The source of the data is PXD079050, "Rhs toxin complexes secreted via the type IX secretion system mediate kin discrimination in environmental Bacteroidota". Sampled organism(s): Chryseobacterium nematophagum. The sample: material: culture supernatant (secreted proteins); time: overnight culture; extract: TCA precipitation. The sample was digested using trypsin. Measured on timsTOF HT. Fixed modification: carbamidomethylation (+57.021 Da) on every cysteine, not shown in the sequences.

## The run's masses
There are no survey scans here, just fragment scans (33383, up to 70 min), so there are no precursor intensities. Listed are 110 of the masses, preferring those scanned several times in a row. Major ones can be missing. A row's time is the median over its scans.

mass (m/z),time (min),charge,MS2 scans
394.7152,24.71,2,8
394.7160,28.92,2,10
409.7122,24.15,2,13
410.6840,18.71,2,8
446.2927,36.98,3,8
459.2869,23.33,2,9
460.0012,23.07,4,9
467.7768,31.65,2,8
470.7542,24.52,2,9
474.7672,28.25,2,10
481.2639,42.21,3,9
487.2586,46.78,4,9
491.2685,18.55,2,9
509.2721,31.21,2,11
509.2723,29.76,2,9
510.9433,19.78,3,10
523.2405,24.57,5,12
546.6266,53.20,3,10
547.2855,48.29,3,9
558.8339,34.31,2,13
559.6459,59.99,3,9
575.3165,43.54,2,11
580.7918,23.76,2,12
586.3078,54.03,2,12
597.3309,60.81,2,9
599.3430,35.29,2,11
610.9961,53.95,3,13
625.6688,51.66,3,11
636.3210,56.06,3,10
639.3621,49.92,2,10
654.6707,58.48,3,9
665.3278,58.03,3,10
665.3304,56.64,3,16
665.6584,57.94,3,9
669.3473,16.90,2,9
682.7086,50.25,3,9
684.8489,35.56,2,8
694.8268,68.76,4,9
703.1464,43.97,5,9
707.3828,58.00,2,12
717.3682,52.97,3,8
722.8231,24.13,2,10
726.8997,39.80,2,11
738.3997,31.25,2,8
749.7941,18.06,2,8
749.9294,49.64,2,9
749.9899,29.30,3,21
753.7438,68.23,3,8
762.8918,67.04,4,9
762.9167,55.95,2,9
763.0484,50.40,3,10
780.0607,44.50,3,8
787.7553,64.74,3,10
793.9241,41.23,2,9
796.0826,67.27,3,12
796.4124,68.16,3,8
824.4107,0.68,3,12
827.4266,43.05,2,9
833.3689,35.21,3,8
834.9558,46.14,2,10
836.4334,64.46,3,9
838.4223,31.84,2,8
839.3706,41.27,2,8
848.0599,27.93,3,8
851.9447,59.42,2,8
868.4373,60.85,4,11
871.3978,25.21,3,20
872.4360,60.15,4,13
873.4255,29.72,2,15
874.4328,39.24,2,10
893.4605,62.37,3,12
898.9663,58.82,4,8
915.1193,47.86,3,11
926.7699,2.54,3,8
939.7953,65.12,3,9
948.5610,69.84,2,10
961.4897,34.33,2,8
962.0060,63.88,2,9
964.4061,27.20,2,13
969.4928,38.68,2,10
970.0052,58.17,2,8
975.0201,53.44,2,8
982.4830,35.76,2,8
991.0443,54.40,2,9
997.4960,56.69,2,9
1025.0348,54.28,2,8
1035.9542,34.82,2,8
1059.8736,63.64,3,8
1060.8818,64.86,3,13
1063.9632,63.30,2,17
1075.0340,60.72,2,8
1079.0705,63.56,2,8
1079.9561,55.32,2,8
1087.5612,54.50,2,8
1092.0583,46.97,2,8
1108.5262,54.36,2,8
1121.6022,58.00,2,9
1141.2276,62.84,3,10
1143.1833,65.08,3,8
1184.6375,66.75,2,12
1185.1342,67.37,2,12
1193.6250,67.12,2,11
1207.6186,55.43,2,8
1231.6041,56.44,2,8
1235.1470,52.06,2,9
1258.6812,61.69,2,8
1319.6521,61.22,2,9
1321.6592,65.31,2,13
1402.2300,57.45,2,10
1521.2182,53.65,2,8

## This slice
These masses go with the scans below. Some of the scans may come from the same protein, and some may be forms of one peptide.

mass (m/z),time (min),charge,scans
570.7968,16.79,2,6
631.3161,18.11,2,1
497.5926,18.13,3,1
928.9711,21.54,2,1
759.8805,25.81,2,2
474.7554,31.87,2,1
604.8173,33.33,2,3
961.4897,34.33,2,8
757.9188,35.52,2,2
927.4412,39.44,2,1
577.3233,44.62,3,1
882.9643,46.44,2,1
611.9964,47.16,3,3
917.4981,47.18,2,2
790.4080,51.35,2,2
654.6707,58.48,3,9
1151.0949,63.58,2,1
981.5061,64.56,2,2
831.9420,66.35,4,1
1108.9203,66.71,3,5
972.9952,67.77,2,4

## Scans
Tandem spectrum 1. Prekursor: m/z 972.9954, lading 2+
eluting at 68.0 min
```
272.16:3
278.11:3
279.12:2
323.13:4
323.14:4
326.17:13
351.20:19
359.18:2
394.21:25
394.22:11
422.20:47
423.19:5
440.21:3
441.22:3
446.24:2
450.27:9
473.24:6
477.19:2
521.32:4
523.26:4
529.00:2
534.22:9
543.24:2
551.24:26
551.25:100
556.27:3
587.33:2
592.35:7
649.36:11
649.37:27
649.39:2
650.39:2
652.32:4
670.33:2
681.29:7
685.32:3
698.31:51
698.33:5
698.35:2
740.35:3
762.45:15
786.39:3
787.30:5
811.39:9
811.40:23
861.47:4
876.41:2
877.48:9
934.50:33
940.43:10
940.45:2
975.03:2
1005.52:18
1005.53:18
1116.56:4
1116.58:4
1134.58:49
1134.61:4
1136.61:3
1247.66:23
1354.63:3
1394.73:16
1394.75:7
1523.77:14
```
First choice: [Gln->pyro-Glu]-QNPVEFIEAGDIGAAVGFK
Posterior probability: 0.99
Other contenders: none
Ion assignments: 323.14 b3, 326.17 int PVE, 351.20 y3, 394.21 a4, 422.20 b4, 440.21 int NPVE, 450.27 y4, 473.24 int PVEF, 521.32 y5, 523.26 a5, 534.22 b5-NH3, 551.25 b5, 592.35 y6, 649.37 y7, 681.29 b6-NH3, 698.31 b6, 762.45 y8, 811.40 b7, 877.48 y9, 934.50 y10, 940.43 b8, 1005.53 y11, 1116.58 y12-H2O, 1134.58 y12, 1247.66 y13, 1394.73 y14, 1523.77 y15

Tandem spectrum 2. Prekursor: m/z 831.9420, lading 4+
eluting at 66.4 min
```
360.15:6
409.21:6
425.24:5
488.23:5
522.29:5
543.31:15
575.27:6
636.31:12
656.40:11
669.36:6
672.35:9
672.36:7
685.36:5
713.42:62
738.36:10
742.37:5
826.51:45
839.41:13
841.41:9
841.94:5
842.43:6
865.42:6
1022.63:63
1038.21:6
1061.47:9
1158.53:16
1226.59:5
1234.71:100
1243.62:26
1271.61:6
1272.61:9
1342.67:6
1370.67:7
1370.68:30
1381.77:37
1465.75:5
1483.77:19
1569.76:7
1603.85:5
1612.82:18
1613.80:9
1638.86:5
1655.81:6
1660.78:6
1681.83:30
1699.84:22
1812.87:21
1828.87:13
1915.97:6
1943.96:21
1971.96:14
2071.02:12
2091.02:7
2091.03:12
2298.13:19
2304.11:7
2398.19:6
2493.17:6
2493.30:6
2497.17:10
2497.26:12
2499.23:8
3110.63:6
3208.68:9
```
First choice: TGDTLSDEKNPIVLESMIFPDPVIGIAVEPK
Posterior probability: 0.99
Other contenders: none
Ion assignments: 360.15 int FPD, 409.21 int PDPV, 488.23 b5, 522.29 int PDPVI, 543.31 y5, 575.27 b6, 636.31 b12(2+), 656.40 y6, 713.42 y7, 826.51 y8, 1022.63 y10, 1061.47 b10, 1158.53 b11, 1234.71 y12, 1243.62 a12, 1271.61 b12, 1370.68 b13, 1381.77 y13, 1465.75 b14-H2O, 1483.77 b14, 1612.82 b15, 1681.83 b16-H2O, 1699.84 b16, 1812.87 b17-H2O, 1915.97 a18, 1943.96 b18, 2091.03 b19, 2499.23 b23

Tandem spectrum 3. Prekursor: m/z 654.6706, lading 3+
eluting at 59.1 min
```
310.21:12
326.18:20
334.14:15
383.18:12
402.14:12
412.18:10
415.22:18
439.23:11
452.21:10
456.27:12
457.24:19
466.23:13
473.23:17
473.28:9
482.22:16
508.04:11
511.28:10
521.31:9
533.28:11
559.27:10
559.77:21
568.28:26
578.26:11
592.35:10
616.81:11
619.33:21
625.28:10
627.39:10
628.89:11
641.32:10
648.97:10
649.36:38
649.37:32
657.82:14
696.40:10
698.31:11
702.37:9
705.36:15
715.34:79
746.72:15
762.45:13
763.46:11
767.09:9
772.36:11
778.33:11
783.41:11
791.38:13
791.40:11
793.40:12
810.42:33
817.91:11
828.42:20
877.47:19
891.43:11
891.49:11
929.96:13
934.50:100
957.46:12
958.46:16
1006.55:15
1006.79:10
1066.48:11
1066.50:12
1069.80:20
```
Relative to scan 1, this peptide measures about 17.01 Da heavier. Shared peaks include that scan's y5, y6, y7, y8, y9 and y10. Shifted by that mass: that scan's b6 to 715.34, b7 to 828.42, b8 to 957.46.
First choice: QNPVEFIEAGDIGAAVGFK
Posterior probability: 0.99
Other contenders: none
Ion assignments: 439.23 b4, 473.23 int PVEF, 521.31 y5, 559.27 y12-NH3(2+), 568.28 b5, 592.35 y6, 649.36 y7, 698.31 b6-NH3, 715.34 b6, 762.45 y8, 810.42 b7-H2O, 828.42 b7, 877.47 y9, 934.50 y10, 957.46 b8

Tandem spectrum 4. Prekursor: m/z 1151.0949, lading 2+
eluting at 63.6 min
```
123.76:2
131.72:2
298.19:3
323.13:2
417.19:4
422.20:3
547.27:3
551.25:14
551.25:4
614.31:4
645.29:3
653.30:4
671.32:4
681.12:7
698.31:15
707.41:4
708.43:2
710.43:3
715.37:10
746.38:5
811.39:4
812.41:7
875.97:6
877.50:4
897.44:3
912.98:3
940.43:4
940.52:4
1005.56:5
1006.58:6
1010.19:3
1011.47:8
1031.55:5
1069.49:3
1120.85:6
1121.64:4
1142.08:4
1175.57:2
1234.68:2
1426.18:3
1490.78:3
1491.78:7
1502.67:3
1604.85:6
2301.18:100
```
Relative to scan 1, this peptide measures about 356.20 Da heavier. The peaks in common include scan 1's b3, b4, b5, b6, b7 and b8. Shifted by that mass: that scan's y3 to 707.41 (y6 here), y5 to 877.50 (y8 here), y7 to 1005.56 (y10 here), y12 to 1490.78 (y15 here).
First choice: [Gln->pyro-Glu]-QNPVEFIEAGDIGAAVGFKDIK
Posterior probability: 0.90
Other contenders: none
Ion assignments: 323.13 b3, 422.20 b4, 551.25 b5, 698.31 b6, 707.41 y6, 811.39 b7, 875.97 y17(2+), 877.50 y8, 940.43 b8, 1005.56 y10, 1011.47 b9, 1142.08 precursor-H2O(2+), 1490.78 y15, 2301.18 precursor

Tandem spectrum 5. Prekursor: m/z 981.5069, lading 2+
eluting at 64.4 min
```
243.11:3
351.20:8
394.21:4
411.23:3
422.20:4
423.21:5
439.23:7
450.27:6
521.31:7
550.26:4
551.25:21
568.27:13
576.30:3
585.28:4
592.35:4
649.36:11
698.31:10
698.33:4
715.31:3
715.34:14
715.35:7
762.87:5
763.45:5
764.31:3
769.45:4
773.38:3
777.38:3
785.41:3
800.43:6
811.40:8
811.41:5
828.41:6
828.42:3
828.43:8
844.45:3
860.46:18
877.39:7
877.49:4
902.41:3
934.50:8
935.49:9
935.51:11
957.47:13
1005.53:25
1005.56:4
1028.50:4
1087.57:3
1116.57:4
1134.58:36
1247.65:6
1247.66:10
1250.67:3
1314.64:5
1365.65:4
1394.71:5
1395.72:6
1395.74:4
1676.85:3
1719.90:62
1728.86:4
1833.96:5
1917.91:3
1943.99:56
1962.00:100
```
The same neutral mass as scan 3, in a different charge state, but 5 min later. Recurring here: that scan's b6, b7, b8, y5, y6, y7, y9 and y10.
First choice: QNPVEFIEAGDIGAAVGFK
Posterior probability: 0.99
Other contenders: none
Ion assignments: 243.11 b2, 351.20 y3, 422.20 b4-NH3, 439.23 b4, 450.27 y4, 521.31 y5, 550.26 b5-H2O, 551.25 b5-NH3, 568.27 b5, 592.35 y6, 649.36 y7, 698.31 b6-NH3, 715.34 b6, 800.43 a7, 811.40 b7-NH3, 828.43 b7, 860.46 y17(2+), 877.49 y9, 934.50 y10, 935.49 y10 iso1, 957.47 b8, 1005.53 y11, 1028.50 b9, 1116.57 y12-H2O, 1134.58 y12, 1247.66 y13, 1394.71 y14, 1395.72 y14 iso1, 1719.90 y17, 1833.96 y18, 1962.00 precursor

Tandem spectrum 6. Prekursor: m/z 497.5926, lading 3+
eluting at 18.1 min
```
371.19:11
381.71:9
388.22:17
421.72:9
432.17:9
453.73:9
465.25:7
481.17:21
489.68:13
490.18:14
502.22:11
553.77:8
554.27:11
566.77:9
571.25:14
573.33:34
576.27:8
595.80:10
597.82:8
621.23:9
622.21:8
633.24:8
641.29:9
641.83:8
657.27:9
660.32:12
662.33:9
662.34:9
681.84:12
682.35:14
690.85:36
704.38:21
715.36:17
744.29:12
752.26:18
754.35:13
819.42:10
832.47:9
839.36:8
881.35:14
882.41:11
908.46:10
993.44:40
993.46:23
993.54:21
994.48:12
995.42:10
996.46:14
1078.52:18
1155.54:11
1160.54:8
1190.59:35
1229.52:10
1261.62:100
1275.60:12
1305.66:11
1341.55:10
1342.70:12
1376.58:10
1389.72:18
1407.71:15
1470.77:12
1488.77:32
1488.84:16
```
First choice: TKADQDKMGNALAK
Posterior probability: 0.99
Other contenders: none
Ion assignments: 465.25 y9-H2O(2+), 573.33 y6, 595.80 y11(2+), 641.29 b6-H2O, 704.38 y7, 832.47 y8, 1160.54 b11, 1190.59 y11, 1261.62 y12, 1389.72 y13

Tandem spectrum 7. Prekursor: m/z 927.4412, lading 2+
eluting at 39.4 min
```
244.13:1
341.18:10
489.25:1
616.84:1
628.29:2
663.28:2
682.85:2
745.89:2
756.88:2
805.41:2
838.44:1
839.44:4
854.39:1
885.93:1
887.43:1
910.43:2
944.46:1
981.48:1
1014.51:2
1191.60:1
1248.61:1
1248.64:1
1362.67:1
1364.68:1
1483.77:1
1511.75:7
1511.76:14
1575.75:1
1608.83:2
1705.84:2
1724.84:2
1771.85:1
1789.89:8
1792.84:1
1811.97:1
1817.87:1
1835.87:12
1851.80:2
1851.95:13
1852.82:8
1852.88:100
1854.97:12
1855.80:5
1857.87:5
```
First choice: ESM[Oxidation]KNGPLAGFEVEAMK
Posterior probability: 0.90
Other contenders: none
Ion assignments: 663.28 b6, 745.89 y14(2+), 854.39 b16(2+), 910.43 y8, 944.46 b9, 981.48 y9, 1191.60 y11, 1248.64 y12, 1362.67 y13, 1724.84 y16

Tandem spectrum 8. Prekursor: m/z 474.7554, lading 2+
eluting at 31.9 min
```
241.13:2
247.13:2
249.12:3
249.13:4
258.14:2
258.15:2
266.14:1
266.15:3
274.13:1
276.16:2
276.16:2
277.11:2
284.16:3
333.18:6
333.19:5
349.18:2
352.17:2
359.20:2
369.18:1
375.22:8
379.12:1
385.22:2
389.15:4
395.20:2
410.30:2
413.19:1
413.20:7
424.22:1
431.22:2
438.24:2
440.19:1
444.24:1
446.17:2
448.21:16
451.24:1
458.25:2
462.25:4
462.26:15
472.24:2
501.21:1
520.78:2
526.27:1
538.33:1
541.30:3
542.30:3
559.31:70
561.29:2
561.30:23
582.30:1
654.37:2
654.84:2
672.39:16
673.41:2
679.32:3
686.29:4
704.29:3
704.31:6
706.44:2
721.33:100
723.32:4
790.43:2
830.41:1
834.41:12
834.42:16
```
First choice: EFIPSVEK
Posterior probability: 0.99
Other contenders: none
Ion assignments: 249.13 a2, 258.14 y2-H2O, 276.16 y2, 375.22 y3, 413.20 int PSVE, 444.24 y4-H2O, 462.26 y4, 541.30 y5-H2O, 559.31 y5, 672.39 y6

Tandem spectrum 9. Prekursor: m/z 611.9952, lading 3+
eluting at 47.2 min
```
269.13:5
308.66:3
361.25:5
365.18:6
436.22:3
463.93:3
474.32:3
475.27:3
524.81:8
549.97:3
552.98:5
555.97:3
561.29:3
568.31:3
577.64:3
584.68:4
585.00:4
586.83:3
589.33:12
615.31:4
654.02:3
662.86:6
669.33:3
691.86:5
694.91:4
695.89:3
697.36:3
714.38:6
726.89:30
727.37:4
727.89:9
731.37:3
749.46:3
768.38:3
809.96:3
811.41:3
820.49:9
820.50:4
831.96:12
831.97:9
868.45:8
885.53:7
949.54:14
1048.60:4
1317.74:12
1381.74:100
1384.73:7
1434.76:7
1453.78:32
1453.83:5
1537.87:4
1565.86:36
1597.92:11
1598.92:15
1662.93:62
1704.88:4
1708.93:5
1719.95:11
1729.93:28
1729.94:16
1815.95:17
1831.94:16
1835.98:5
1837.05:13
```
First choice: NGPLAGFEVEAM[Oxidation]KITLK
Posterior probability: 0.99
Other contenders: none
Ion assignments: 269.13 b3, 361.25 y3, 365.18 b4-NH3, 436.22 b5-NH3, 474.32 y4, 475.27 y8(2+), 524.81 y9(2+), 589.33 y10(2+), 615.31 int PLAGFE, 662.86 y11(2+), 726.89 y13(2+), 749.46 y6, 768.38 b8-H2O, 820.49 y7, 831.96 y15(2+), 949.54 y8, 1048.60 y9, 1317.74 y12-CH4SO, 1381.74 y12, 1434.76 y13-H2O, 1565.86 y14, 1598.92 y15-CH4SO, 1662.93 y15, 1719.95 y16

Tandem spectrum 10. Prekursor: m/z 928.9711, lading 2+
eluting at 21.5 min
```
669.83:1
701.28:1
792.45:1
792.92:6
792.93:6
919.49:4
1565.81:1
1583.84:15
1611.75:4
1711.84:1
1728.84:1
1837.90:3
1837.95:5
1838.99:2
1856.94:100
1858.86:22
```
First choice: GTDPNTDAEITRKPDVK
Posterior probability: 0.60
Other contenders: none of these (0.40)
Ion assignments: 701.28 b7, 1565.81 y14-H2O, 1583.84 y14, 1611.75 b15, 1856.94 precursor

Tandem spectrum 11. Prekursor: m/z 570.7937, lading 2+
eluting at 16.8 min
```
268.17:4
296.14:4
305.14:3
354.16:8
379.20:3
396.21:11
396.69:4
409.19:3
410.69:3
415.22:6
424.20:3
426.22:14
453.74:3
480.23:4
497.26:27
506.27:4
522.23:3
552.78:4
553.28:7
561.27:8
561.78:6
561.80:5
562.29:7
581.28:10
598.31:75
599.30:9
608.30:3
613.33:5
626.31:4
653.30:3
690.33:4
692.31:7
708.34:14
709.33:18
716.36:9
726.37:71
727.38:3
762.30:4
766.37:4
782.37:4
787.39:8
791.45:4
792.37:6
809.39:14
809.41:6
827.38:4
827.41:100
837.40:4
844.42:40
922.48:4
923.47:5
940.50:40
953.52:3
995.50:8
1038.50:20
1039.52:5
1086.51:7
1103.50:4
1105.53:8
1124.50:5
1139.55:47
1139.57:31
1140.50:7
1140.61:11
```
First choice: EALTQTANHR
Posterior probability: 0.99
Other contenders: none
Ion assignments: 409.19 y3-NH3, 415.22 b4, 424.20 int TANH, 426.22 y3, 480.23 y4-NH3, 497.26 y4, 506.27 y9(2+), 561.78 precursor-H2O(2+), 581.28 y5-NH3, 598.31 y5, 626.31 b6-H2O, 709.33 y6-NH3, 726.37 y6, 809.41 y7-H2O, 827.41 y7, 922.48 y8-H2O, 923.47 y8-NH3, 940.50 y8

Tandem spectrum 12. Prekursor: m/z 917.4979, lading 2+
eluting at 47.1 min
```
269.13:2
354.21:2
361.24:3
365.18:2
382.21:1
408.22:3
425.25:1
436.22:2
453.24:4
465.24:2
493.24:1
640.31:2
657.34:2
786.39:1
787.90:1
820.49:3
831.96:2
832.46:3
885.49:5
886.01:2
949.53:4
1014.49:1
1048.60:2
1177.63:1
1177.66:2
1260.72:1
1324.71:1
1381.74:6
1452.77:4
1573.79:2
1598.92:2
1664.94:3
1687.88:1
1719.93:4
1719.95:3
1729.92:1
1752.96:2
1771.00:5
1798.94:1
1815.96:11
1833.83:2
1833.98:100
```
The same neutral mass as scan 9, in a different charge state and at about the same time. The peaks in common include that scan's b3, y3, y7, y8, y9, y12, y15(2+) and y16.
First choice: NGPLAGFEVEAM[Oxidation]KITLK
Posterior probability: 0.99
Other contenders: none
Ion assignments: 269.13 b3, 354.21 a4, 361.24 y3, 365.18 b4-NH3, 382.21 b4, 425.25 a5, 436.22 b5-NH3, 453.24 b5, 493.24 b6-NH3, 640.31 b7-NH3, 657.34 b7, 786.39 b8, 787.90 b15(2+), 820.49 y7, 831.96 y15(2+), 832.46 y15(2+) iso1, 885.49 precursor-CH4SO(2+), 949.53 y8, 1014.49 b10, 1048.60 y9, 1177.66 y10, 1260.72 y11-CH4SO, 1324.71 y11, 1381.74 y12, 1452.77 y13, 1598.92 y15-CH4SO, 1687.88 b16, 1719.93 y16, 1833.98 precursor

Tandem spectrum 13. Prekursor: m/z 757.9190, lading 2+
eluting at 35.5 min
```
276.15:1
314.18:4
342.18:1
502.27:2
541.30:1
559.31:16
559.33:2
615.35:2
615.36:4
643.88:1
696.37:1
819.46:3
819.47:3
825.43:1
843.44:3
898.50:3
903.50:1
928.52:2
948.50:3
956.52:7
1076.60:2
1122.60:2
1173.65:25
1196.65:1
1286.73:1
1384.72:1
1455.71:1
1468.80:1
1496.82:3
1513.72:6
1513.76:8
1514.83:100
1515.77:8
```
First choice: GGNIPKEFIPSVEK
Posterior probability: 0.99
Other contenders: none
Ion assignments: 276.15 y2, 314.18 a4, 342.18 b4, 502.27 int PKEF, 541.30 y5-H2O, 559.31 y5, 615.35 int PKEFI, 643.88 y11(2+), 696.37 b7, 819.46 y7, 825.43 b8-H2O, 843.44 b8, 928.52 a9, 948.50 y8, 956.52 b9, 1076.60 y9, 1122.60 b11-H2O, 1173.65 y10, 1286.73 y11, 1514.83 precursor

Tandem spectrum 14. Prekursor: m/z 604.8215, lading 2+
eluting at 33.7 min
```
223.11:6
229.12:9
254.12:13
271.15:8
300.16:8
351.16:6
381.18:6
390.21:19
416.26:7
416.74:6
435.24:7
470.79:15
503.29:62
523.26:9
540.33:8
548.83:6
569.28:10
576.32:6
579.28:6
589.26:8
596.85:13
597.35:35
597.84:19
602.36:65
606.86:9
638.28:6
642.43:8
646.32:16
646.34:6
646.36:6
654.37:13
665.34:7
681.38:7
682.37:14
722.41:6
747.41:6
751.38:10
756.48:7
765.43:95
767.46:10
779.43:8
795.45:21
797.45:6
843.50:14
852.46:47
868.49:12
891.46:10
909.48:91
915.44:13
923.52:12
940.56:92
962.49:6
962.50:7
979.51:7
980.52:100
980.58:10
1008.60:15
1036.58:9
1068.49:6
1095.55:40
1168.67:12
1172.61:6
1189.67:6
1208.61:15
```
First choice: LDAGSYVLNTR
Posterior probability: 0.99
Other contenders: none
Ion assignments: 229.12 b2, 300.16 b3, 390.21 y3, 503.29 y4, 589.26 b6-H2O, 602.36 y5, 747.41 y6-H2O, 765.43 y6, 852.46 y7, 909.48 y8, 962.50 y9-H2O, 980.52 y9, 1095.55 y10

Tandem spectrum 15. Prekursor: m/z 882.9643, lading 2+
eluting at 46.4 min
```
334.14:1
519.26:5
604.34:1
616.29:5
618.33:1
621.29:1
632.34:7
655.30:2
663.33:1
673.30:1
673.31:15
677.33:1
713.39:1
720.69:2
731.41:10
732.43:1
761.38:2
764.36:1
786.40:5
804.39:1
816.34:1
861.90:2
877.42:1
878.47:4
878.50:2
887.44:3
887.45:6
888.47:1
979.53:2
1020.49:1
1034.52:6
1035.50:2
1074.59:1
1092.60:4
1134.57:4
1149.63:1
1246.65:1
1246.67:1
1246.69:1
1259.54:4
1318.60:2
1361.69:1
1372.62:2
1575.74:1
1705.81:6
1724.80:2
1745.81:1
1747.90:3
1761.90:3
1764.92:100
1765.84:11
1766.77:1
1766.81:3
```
First choice: GKFADIVFTIGPADEGK
Posterior probability: 0.99
Other contenders: none
Ion assignments: 334.14 int FAD, 519.26 b5, 604.34 a6, 616.29 y6, 632.34 b6, 655.30 y7-H2O, 673.31 y7, 713.39 b7-H2O, 731.41 b7, 786.40 y8, 878.47 b8, 887.45 y9, 979.53 b9, 1034.52 y10, 1074.59 b10-H2O, 1092.60 b10, 1149.63 b11, 1246.67 y12, 1246.69 b12, 1361.69 y13, 1764.92 precursor

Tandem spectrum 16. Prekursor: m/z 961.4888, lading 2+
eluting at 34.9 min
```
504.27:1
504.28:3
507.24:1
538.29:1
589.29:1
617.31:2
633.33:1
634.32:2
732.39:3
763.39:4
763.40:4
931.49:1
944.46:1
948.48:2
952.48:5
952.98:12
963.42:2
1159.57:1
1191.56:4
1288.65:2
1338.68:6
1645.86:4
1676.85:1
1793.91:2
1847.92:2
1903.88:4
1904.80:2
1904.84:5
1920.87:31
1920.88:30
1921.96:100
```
First choice: EFKVEVNQGQPQVEYK
Posterior probability: 0.90
Other contenders: none
Ion assignments: 504.28 b4, 538.29 y4, 633.33 b5, 732.39 b6, 763.40 y6, 948.48 y8, 952.48 precursor-H2O(2+), 952.98 precursor-NH3(2+), 1159.57 b10, 1645.86 y14, 1921.96 precursor

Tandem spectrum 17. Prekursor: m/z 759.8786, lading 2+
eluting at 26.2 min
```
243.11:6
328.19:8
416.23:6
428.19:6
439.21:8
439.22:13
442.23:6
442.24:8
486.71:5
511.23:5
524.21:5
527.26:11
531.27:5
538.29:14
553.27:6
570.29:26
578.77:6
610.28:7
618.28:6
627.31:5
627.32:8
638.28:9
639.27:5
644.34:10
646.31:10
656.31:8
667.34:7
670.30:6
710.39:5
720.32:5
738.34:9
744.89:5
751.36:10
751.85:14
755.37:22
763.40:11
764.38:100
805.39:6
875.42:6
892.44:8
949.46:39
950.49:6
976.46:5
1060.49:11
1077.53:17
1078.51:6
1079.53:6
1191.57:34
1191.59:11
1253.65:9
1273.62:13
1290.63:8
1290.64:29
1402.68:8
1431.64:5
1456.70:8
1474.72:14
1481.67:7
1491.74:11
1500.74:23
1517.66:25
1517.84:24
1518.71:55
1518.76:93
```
First choice: VEVNQGQPQ[Deamidated]VEYK
Posterior probability: 0.98
Other contenders: none
Ion assignments: 243.11 int NQ, 328.19 b3, 428.19 int NQGQ, 439.21 y3, 442.23 b4, 538.29 y4, 553.27 b5-NH3, 570.29 b5, 610.28 b6-NH3, 618.28 int PQ[Deamidated]VEY, 627.31 b6, 667.34 y5, 738.34 b7-NH3, 751.36 precursor-NH3(2+), 755.37 b7, 764.38 y6, 875.42 y7-NH3, 892.44 y7, 949.46 y8, 1060.49 y9-NH3, 1077.53 y9, 1191.57 y10, 1273.62 y11-NH3, 1290.63 y11, 1402.68 y12-NH3

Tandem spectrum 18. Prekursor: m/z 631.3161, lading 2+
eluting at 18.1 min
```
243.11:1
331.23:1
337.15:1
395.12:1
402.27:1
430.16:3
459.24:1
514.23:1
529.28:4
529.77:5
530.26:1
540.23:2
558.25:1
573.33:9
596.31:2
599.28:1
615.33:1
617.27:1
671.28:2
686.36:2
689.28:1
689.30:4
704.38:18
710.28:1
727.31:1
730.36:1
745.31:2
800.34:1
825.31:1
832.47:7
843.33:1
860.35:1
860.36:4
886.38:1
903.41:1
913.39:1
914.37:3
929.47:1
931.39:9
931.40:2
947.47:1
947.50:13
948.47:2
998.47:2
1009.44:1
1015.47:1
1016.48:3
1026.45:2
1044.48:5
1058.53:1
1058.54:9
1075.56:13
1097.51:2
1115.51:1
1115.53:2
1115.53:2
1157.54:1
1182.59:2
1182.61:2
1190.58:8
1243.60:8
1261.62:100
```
Against scan 6, this peptide measures about 229.14 Da lighter. The peaks in common include that scan's y6, y7, y8 and y11. Shifted by that mass: scan 6's b11 to 931.39 (b9 here).
First choice: ADQDKMGNALAK
Posterior probability: 0.99
Other contenders: none
Ion assignments: 243.11 int GNA, 331.23 y3, 402.27 y4, 430.16 b4, 514.23 b10-NH3(2+), 529.28 y10-H2O(2+), 529.77 y10-NH3(2+), 540.23 b5-H2O, 558.25 b5, 573.33 y6, 671.28 b6-H2O, 689.30 b6, 704.38 y7, 832.47 y8, 843.33 b8-NH3, 860.35 b8, 913.39 b9-H2O, 914.37 b9-NH3, 929.47 y9-H2O, 931.39 b9, 947.50 y9, 1016.48 a10, 1026.45 b10-H2O, 1044.48 b10, 1058.53 y10-NH3, 1075.56 y10, 1097.51 b11-H2O, 1115.51 b11, 1190.58 y11, 1261.62 precursor

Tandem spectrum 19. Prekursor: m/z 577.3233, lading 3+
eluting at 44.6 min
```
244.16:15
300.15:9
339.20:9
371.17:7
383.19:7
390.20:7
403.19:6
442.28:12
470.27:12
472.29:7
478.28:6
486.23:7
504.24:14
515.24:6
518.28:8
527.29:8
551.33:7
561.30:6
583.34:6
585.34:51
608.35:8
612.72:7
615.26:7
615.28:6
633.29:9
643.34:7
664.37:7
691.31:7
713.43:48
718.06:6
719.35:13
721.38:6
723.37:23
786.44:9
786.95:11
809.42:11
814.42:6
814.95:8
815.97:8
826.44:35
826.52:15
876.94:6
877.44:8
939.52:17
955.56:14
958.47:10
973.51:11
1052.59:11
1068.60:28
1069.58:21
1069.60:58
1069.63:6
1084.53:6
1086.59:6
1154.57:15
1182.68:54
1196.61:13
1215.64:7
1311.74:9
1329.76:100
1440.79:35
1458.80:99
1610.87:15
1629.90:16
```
First choice: TGLEFINEIKGGNIPK
Posterior probability: 0.99
Other contenders: none
Ion assignments: 244.16 y2, 300.15 int GLE, 383.19 b4-H2O, 390.20 int LEF, 478.28 y9(2+), 504.24 int EFIN, 583.34 y11-NH3(2+), 585.34 y6, 643.34 b6-H2O, 713.43 y7, 721.38 y13-NH3(2+), 786.44 y14(2+), 786.95 y14(2+) iso1, 814.95 y15(2+), 826.52 y8, 955.56 y9, 1052.59 y10-NH3, 1069.60 y10, 1182.68 y11, 1311.74 y12-H2O, 1329.76 y12, 1440.79 y13-H2O, 1458.80 y13, 1610.87 y15-H2O

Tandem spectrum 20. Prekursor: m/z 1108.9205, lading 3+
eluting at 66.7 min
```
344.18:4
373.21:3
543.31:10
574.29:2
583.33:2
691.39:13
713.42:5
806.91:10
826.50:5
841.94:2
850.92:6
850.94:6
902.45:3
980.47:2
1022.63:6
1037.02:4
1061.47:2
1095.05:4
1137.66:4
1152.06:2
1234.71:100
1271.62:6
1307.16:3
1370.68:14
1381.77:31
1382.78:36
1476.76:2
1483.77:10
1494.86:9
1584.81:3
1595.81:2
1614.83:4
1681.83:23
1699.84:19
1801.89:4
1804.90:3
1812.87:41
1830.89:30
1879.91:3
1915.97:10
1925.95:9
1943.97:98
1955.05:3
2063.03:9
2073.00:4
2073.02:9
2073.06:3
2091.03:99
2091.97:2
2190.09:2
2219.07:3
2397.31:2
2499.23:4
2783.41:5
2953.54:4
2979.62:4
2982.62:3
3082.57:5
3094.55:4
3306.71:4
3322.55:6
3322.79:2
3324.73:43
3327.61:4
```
Same neutral mass as scan 2, at another charge and at about the same time. The peaks in common include that scan's b19, b23, y5, y7, y8, y10, y12 and y13.
First choice: TGDTLSDEKNPIVLESMIFPDPVIGIAVEPK
Posterior probability: 0.99
Other contenders: none
Ion assignments: 373.21 y3, 543.31 y5, 691.39 y13(2+), 713.42 y7, 806.91 b15(2+), 826.50 y8, 1022.63 y10, 1037.02 b19-H2O(2+), 1061.47 b10, 1137.66 y11, 1152.06 b21(2+), 1234.71 y12, 1271.62 b12, 1370.68 b13, 1381.77 y13, 1382.78 y13 iso1, 1476.76 b28(2+), 1483.77 b14, 1494.86 y14, 1681.83 b16-H2O, 1699.84 b16, 1812.87 b17-H2O, 1830.89 b17, 1915.97 a18, 1925.95 b18-H2O, 1943.97 b18, 1955.05 y18, 2063.03 a19, 2073.02 b19-H2O, 2091.03 b19, 2499.23 b23, 3324.73 precursor

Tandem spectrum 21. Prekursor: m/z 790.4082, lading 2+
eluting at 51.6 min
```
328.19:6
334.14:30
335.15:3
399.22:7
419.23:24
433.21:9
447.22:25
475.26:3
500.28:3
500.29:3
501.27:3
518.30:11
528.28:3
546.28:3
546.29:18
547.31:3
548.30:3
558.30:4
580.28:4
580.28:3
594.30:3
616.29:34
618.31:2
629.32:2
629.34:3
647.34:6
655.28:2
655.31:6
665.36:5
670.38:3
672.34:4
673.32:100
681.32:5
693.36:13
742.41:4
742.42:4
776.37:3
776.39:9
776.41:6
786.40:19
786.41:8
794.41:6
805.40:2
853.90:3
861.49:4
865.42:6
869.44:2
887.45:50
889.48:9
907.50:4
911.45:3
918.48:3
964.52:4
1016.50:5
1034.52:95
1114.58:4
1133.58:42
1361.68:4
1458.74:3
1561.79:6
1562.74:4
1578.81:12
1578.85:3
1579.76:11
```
Compared with scan 15, the neutral mass is about 185.11 Da lighter. Shared peaks include that scan's y6, y7, y8, y9, y10 and y13. Moved by the same mass: scan 15's b5 to 334.14 (b3 here), b6 to 447.22 (b4 here), b7 to 546.29 (b5 here), b8 to 693.36 (b6 here), b9 to 794.41 (b7 here).
First choice: FADIVFTIGPADEGK
Posterior probability: 0.99
Other contenders: none
Ion assignments: 328.19 int DIV, 334.14 b3, 399.22 int ADIV, 419.23 a4, 447.22 b4, 475.26 int DIVF, 518.30 a5, 528.28 b5-H2O, 546.29 b5, 558.30 y11-H2O(2+), 616.29 y6, 655.31 y7-H2O, 665.36 a6, 672.34 y13-H2O(2+), 673.32 y7, 693.36 b6, 776.39 b7-H2O, 786.40 y8, 794.41 b7, 869.44 y9-H2O, 887.45 y9, 889.48 b8-H2O, 907.50 b8, 964.52 b9, 1016.50 y10-H2O, 1034.52 y10, 1114.58 b11-H2O, 1133.58 y11, 1361.68 y13

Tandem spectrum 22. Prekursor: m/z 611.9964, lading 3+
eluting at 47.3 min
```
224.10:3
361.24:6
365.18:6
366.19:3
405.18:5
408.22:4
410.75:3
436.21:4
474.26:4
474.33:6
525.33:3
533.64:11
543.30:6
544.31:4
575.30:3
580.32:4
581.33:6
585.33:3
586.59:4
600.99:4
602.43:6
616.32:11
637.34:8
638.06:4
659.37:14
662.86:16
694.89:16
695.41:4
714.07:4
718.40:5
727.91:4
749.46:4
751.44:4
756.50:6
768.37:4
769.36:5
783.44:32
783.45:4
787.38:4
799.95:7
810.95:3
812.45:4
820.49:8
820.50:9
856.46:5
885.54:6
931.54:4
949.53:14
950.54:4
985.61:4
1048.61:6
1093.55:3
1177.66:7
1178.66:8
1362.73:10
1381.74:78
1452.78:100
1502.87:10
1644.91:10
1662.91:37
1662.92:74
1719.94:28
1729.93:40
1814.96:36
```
Same precursor as scan 9 and at about the same time. Shared peaks include that scan's y6, y7, y8, y9, y11(2+), y12, y15 and y16.
First choice: NGPLAGFEVEAM[Oxidation]KITLK
Posterior probability: 0.99
Other contenders: none
Ion assignments: 361.24 y3, 365.18 b4-NH3, 410.75 y7(2+), 436.21 b5-NH3, 474.33 y4, 580.32 y10-H2O(2+), 602.43 y5, 662.86 y11(2+), 749.46 y6, 751.44 y14-CH4SO(2+), 756.50 y7-CH4SO, 768.37 b8-H2O, 769.36 b8-NH3, 783.44 y14(2+), 820.50 y7, 885.54 y8-CH4SO, 931.54 y8-H2O, 949.53 y8, 1048.61 y9, 1177.66 y10, 1178.66 y10 iso1, 1381.74 y12, 1452.78 y13, 1644.91 y15-H2O, 1662.91 y15, 1719.94 y16

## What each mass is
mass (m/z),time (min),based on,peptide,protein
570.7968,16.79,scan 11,EALTQTANHR,fusA
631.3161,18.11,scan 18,ADQDKMGNALAK,fusA
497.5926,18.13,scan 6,TKADQDKMGNALAK,fusA
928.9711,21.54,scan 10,GTDPNTDAEITRKPDVK (uncertain),"fusA, if the peptide is right"
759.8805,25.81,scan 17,VEVNQGQPQ[Deamidated]VEYK,fusA
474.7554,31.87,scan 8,EFIPSVEK,fusA
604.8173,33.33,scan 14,LDAGSYVLNTR,fusA
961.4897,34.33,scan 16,EFKVEVNQGQPQVEYK,fusA
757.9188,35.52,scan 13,GGNIPKEFIPSVEK,fusA
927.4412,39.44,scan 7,ESM[Oxidation]KNGPLAGFEVEAMK,fusA
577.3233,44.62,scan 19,TGLEFINEIKGGNIPK,fusA
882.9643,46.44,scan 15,GKFADIVFTIGPADEGK,fusA
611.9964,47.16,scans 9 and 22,NGPLAGFEVEAM[Oxidation]KITLK,fusA
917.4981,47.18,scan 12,NGPLAGFEVEAM[Oxidation]KITLK,fusA
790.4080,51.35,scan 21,FADIVFTIGPADEGK,fusA
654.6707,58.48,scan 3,QNPVEFIEAGDIGAAVGFK,fusA
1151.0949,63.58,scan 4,[Gln->pyro-Glu]-QNPVEFIEAGDIGAAVGFKDIK,fusA
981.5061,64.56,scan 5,QNPVEFIEAGDIGAAVGFK,fusA
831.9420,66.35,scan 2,TGDTLSDEKNPIVLESMIFPDPVIGIAVEPK,fusA
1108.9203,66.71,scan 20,TGDTLSDEKNPIVLESMIFPDPVIGIAVEPK,fusA
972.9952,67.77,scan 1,[Gln->pyro-Glu]-QNPVEFIEAGDIGAAVGFK,fusA

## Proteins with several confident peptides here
- Scans 1, 2, 3, 4, 5, 6, 7, 8, 9, 11, 12, 13, 14, 15, 16, 17, 18, 19, 20, 21 and 22: 16 peptides of Elongation factor G (fusA, A0A3M7LG00). These scans cover residues 347-357, 375-441, 480-505, 516-556 and 560-580 of its 705 residues. Scan 10 may belong here too.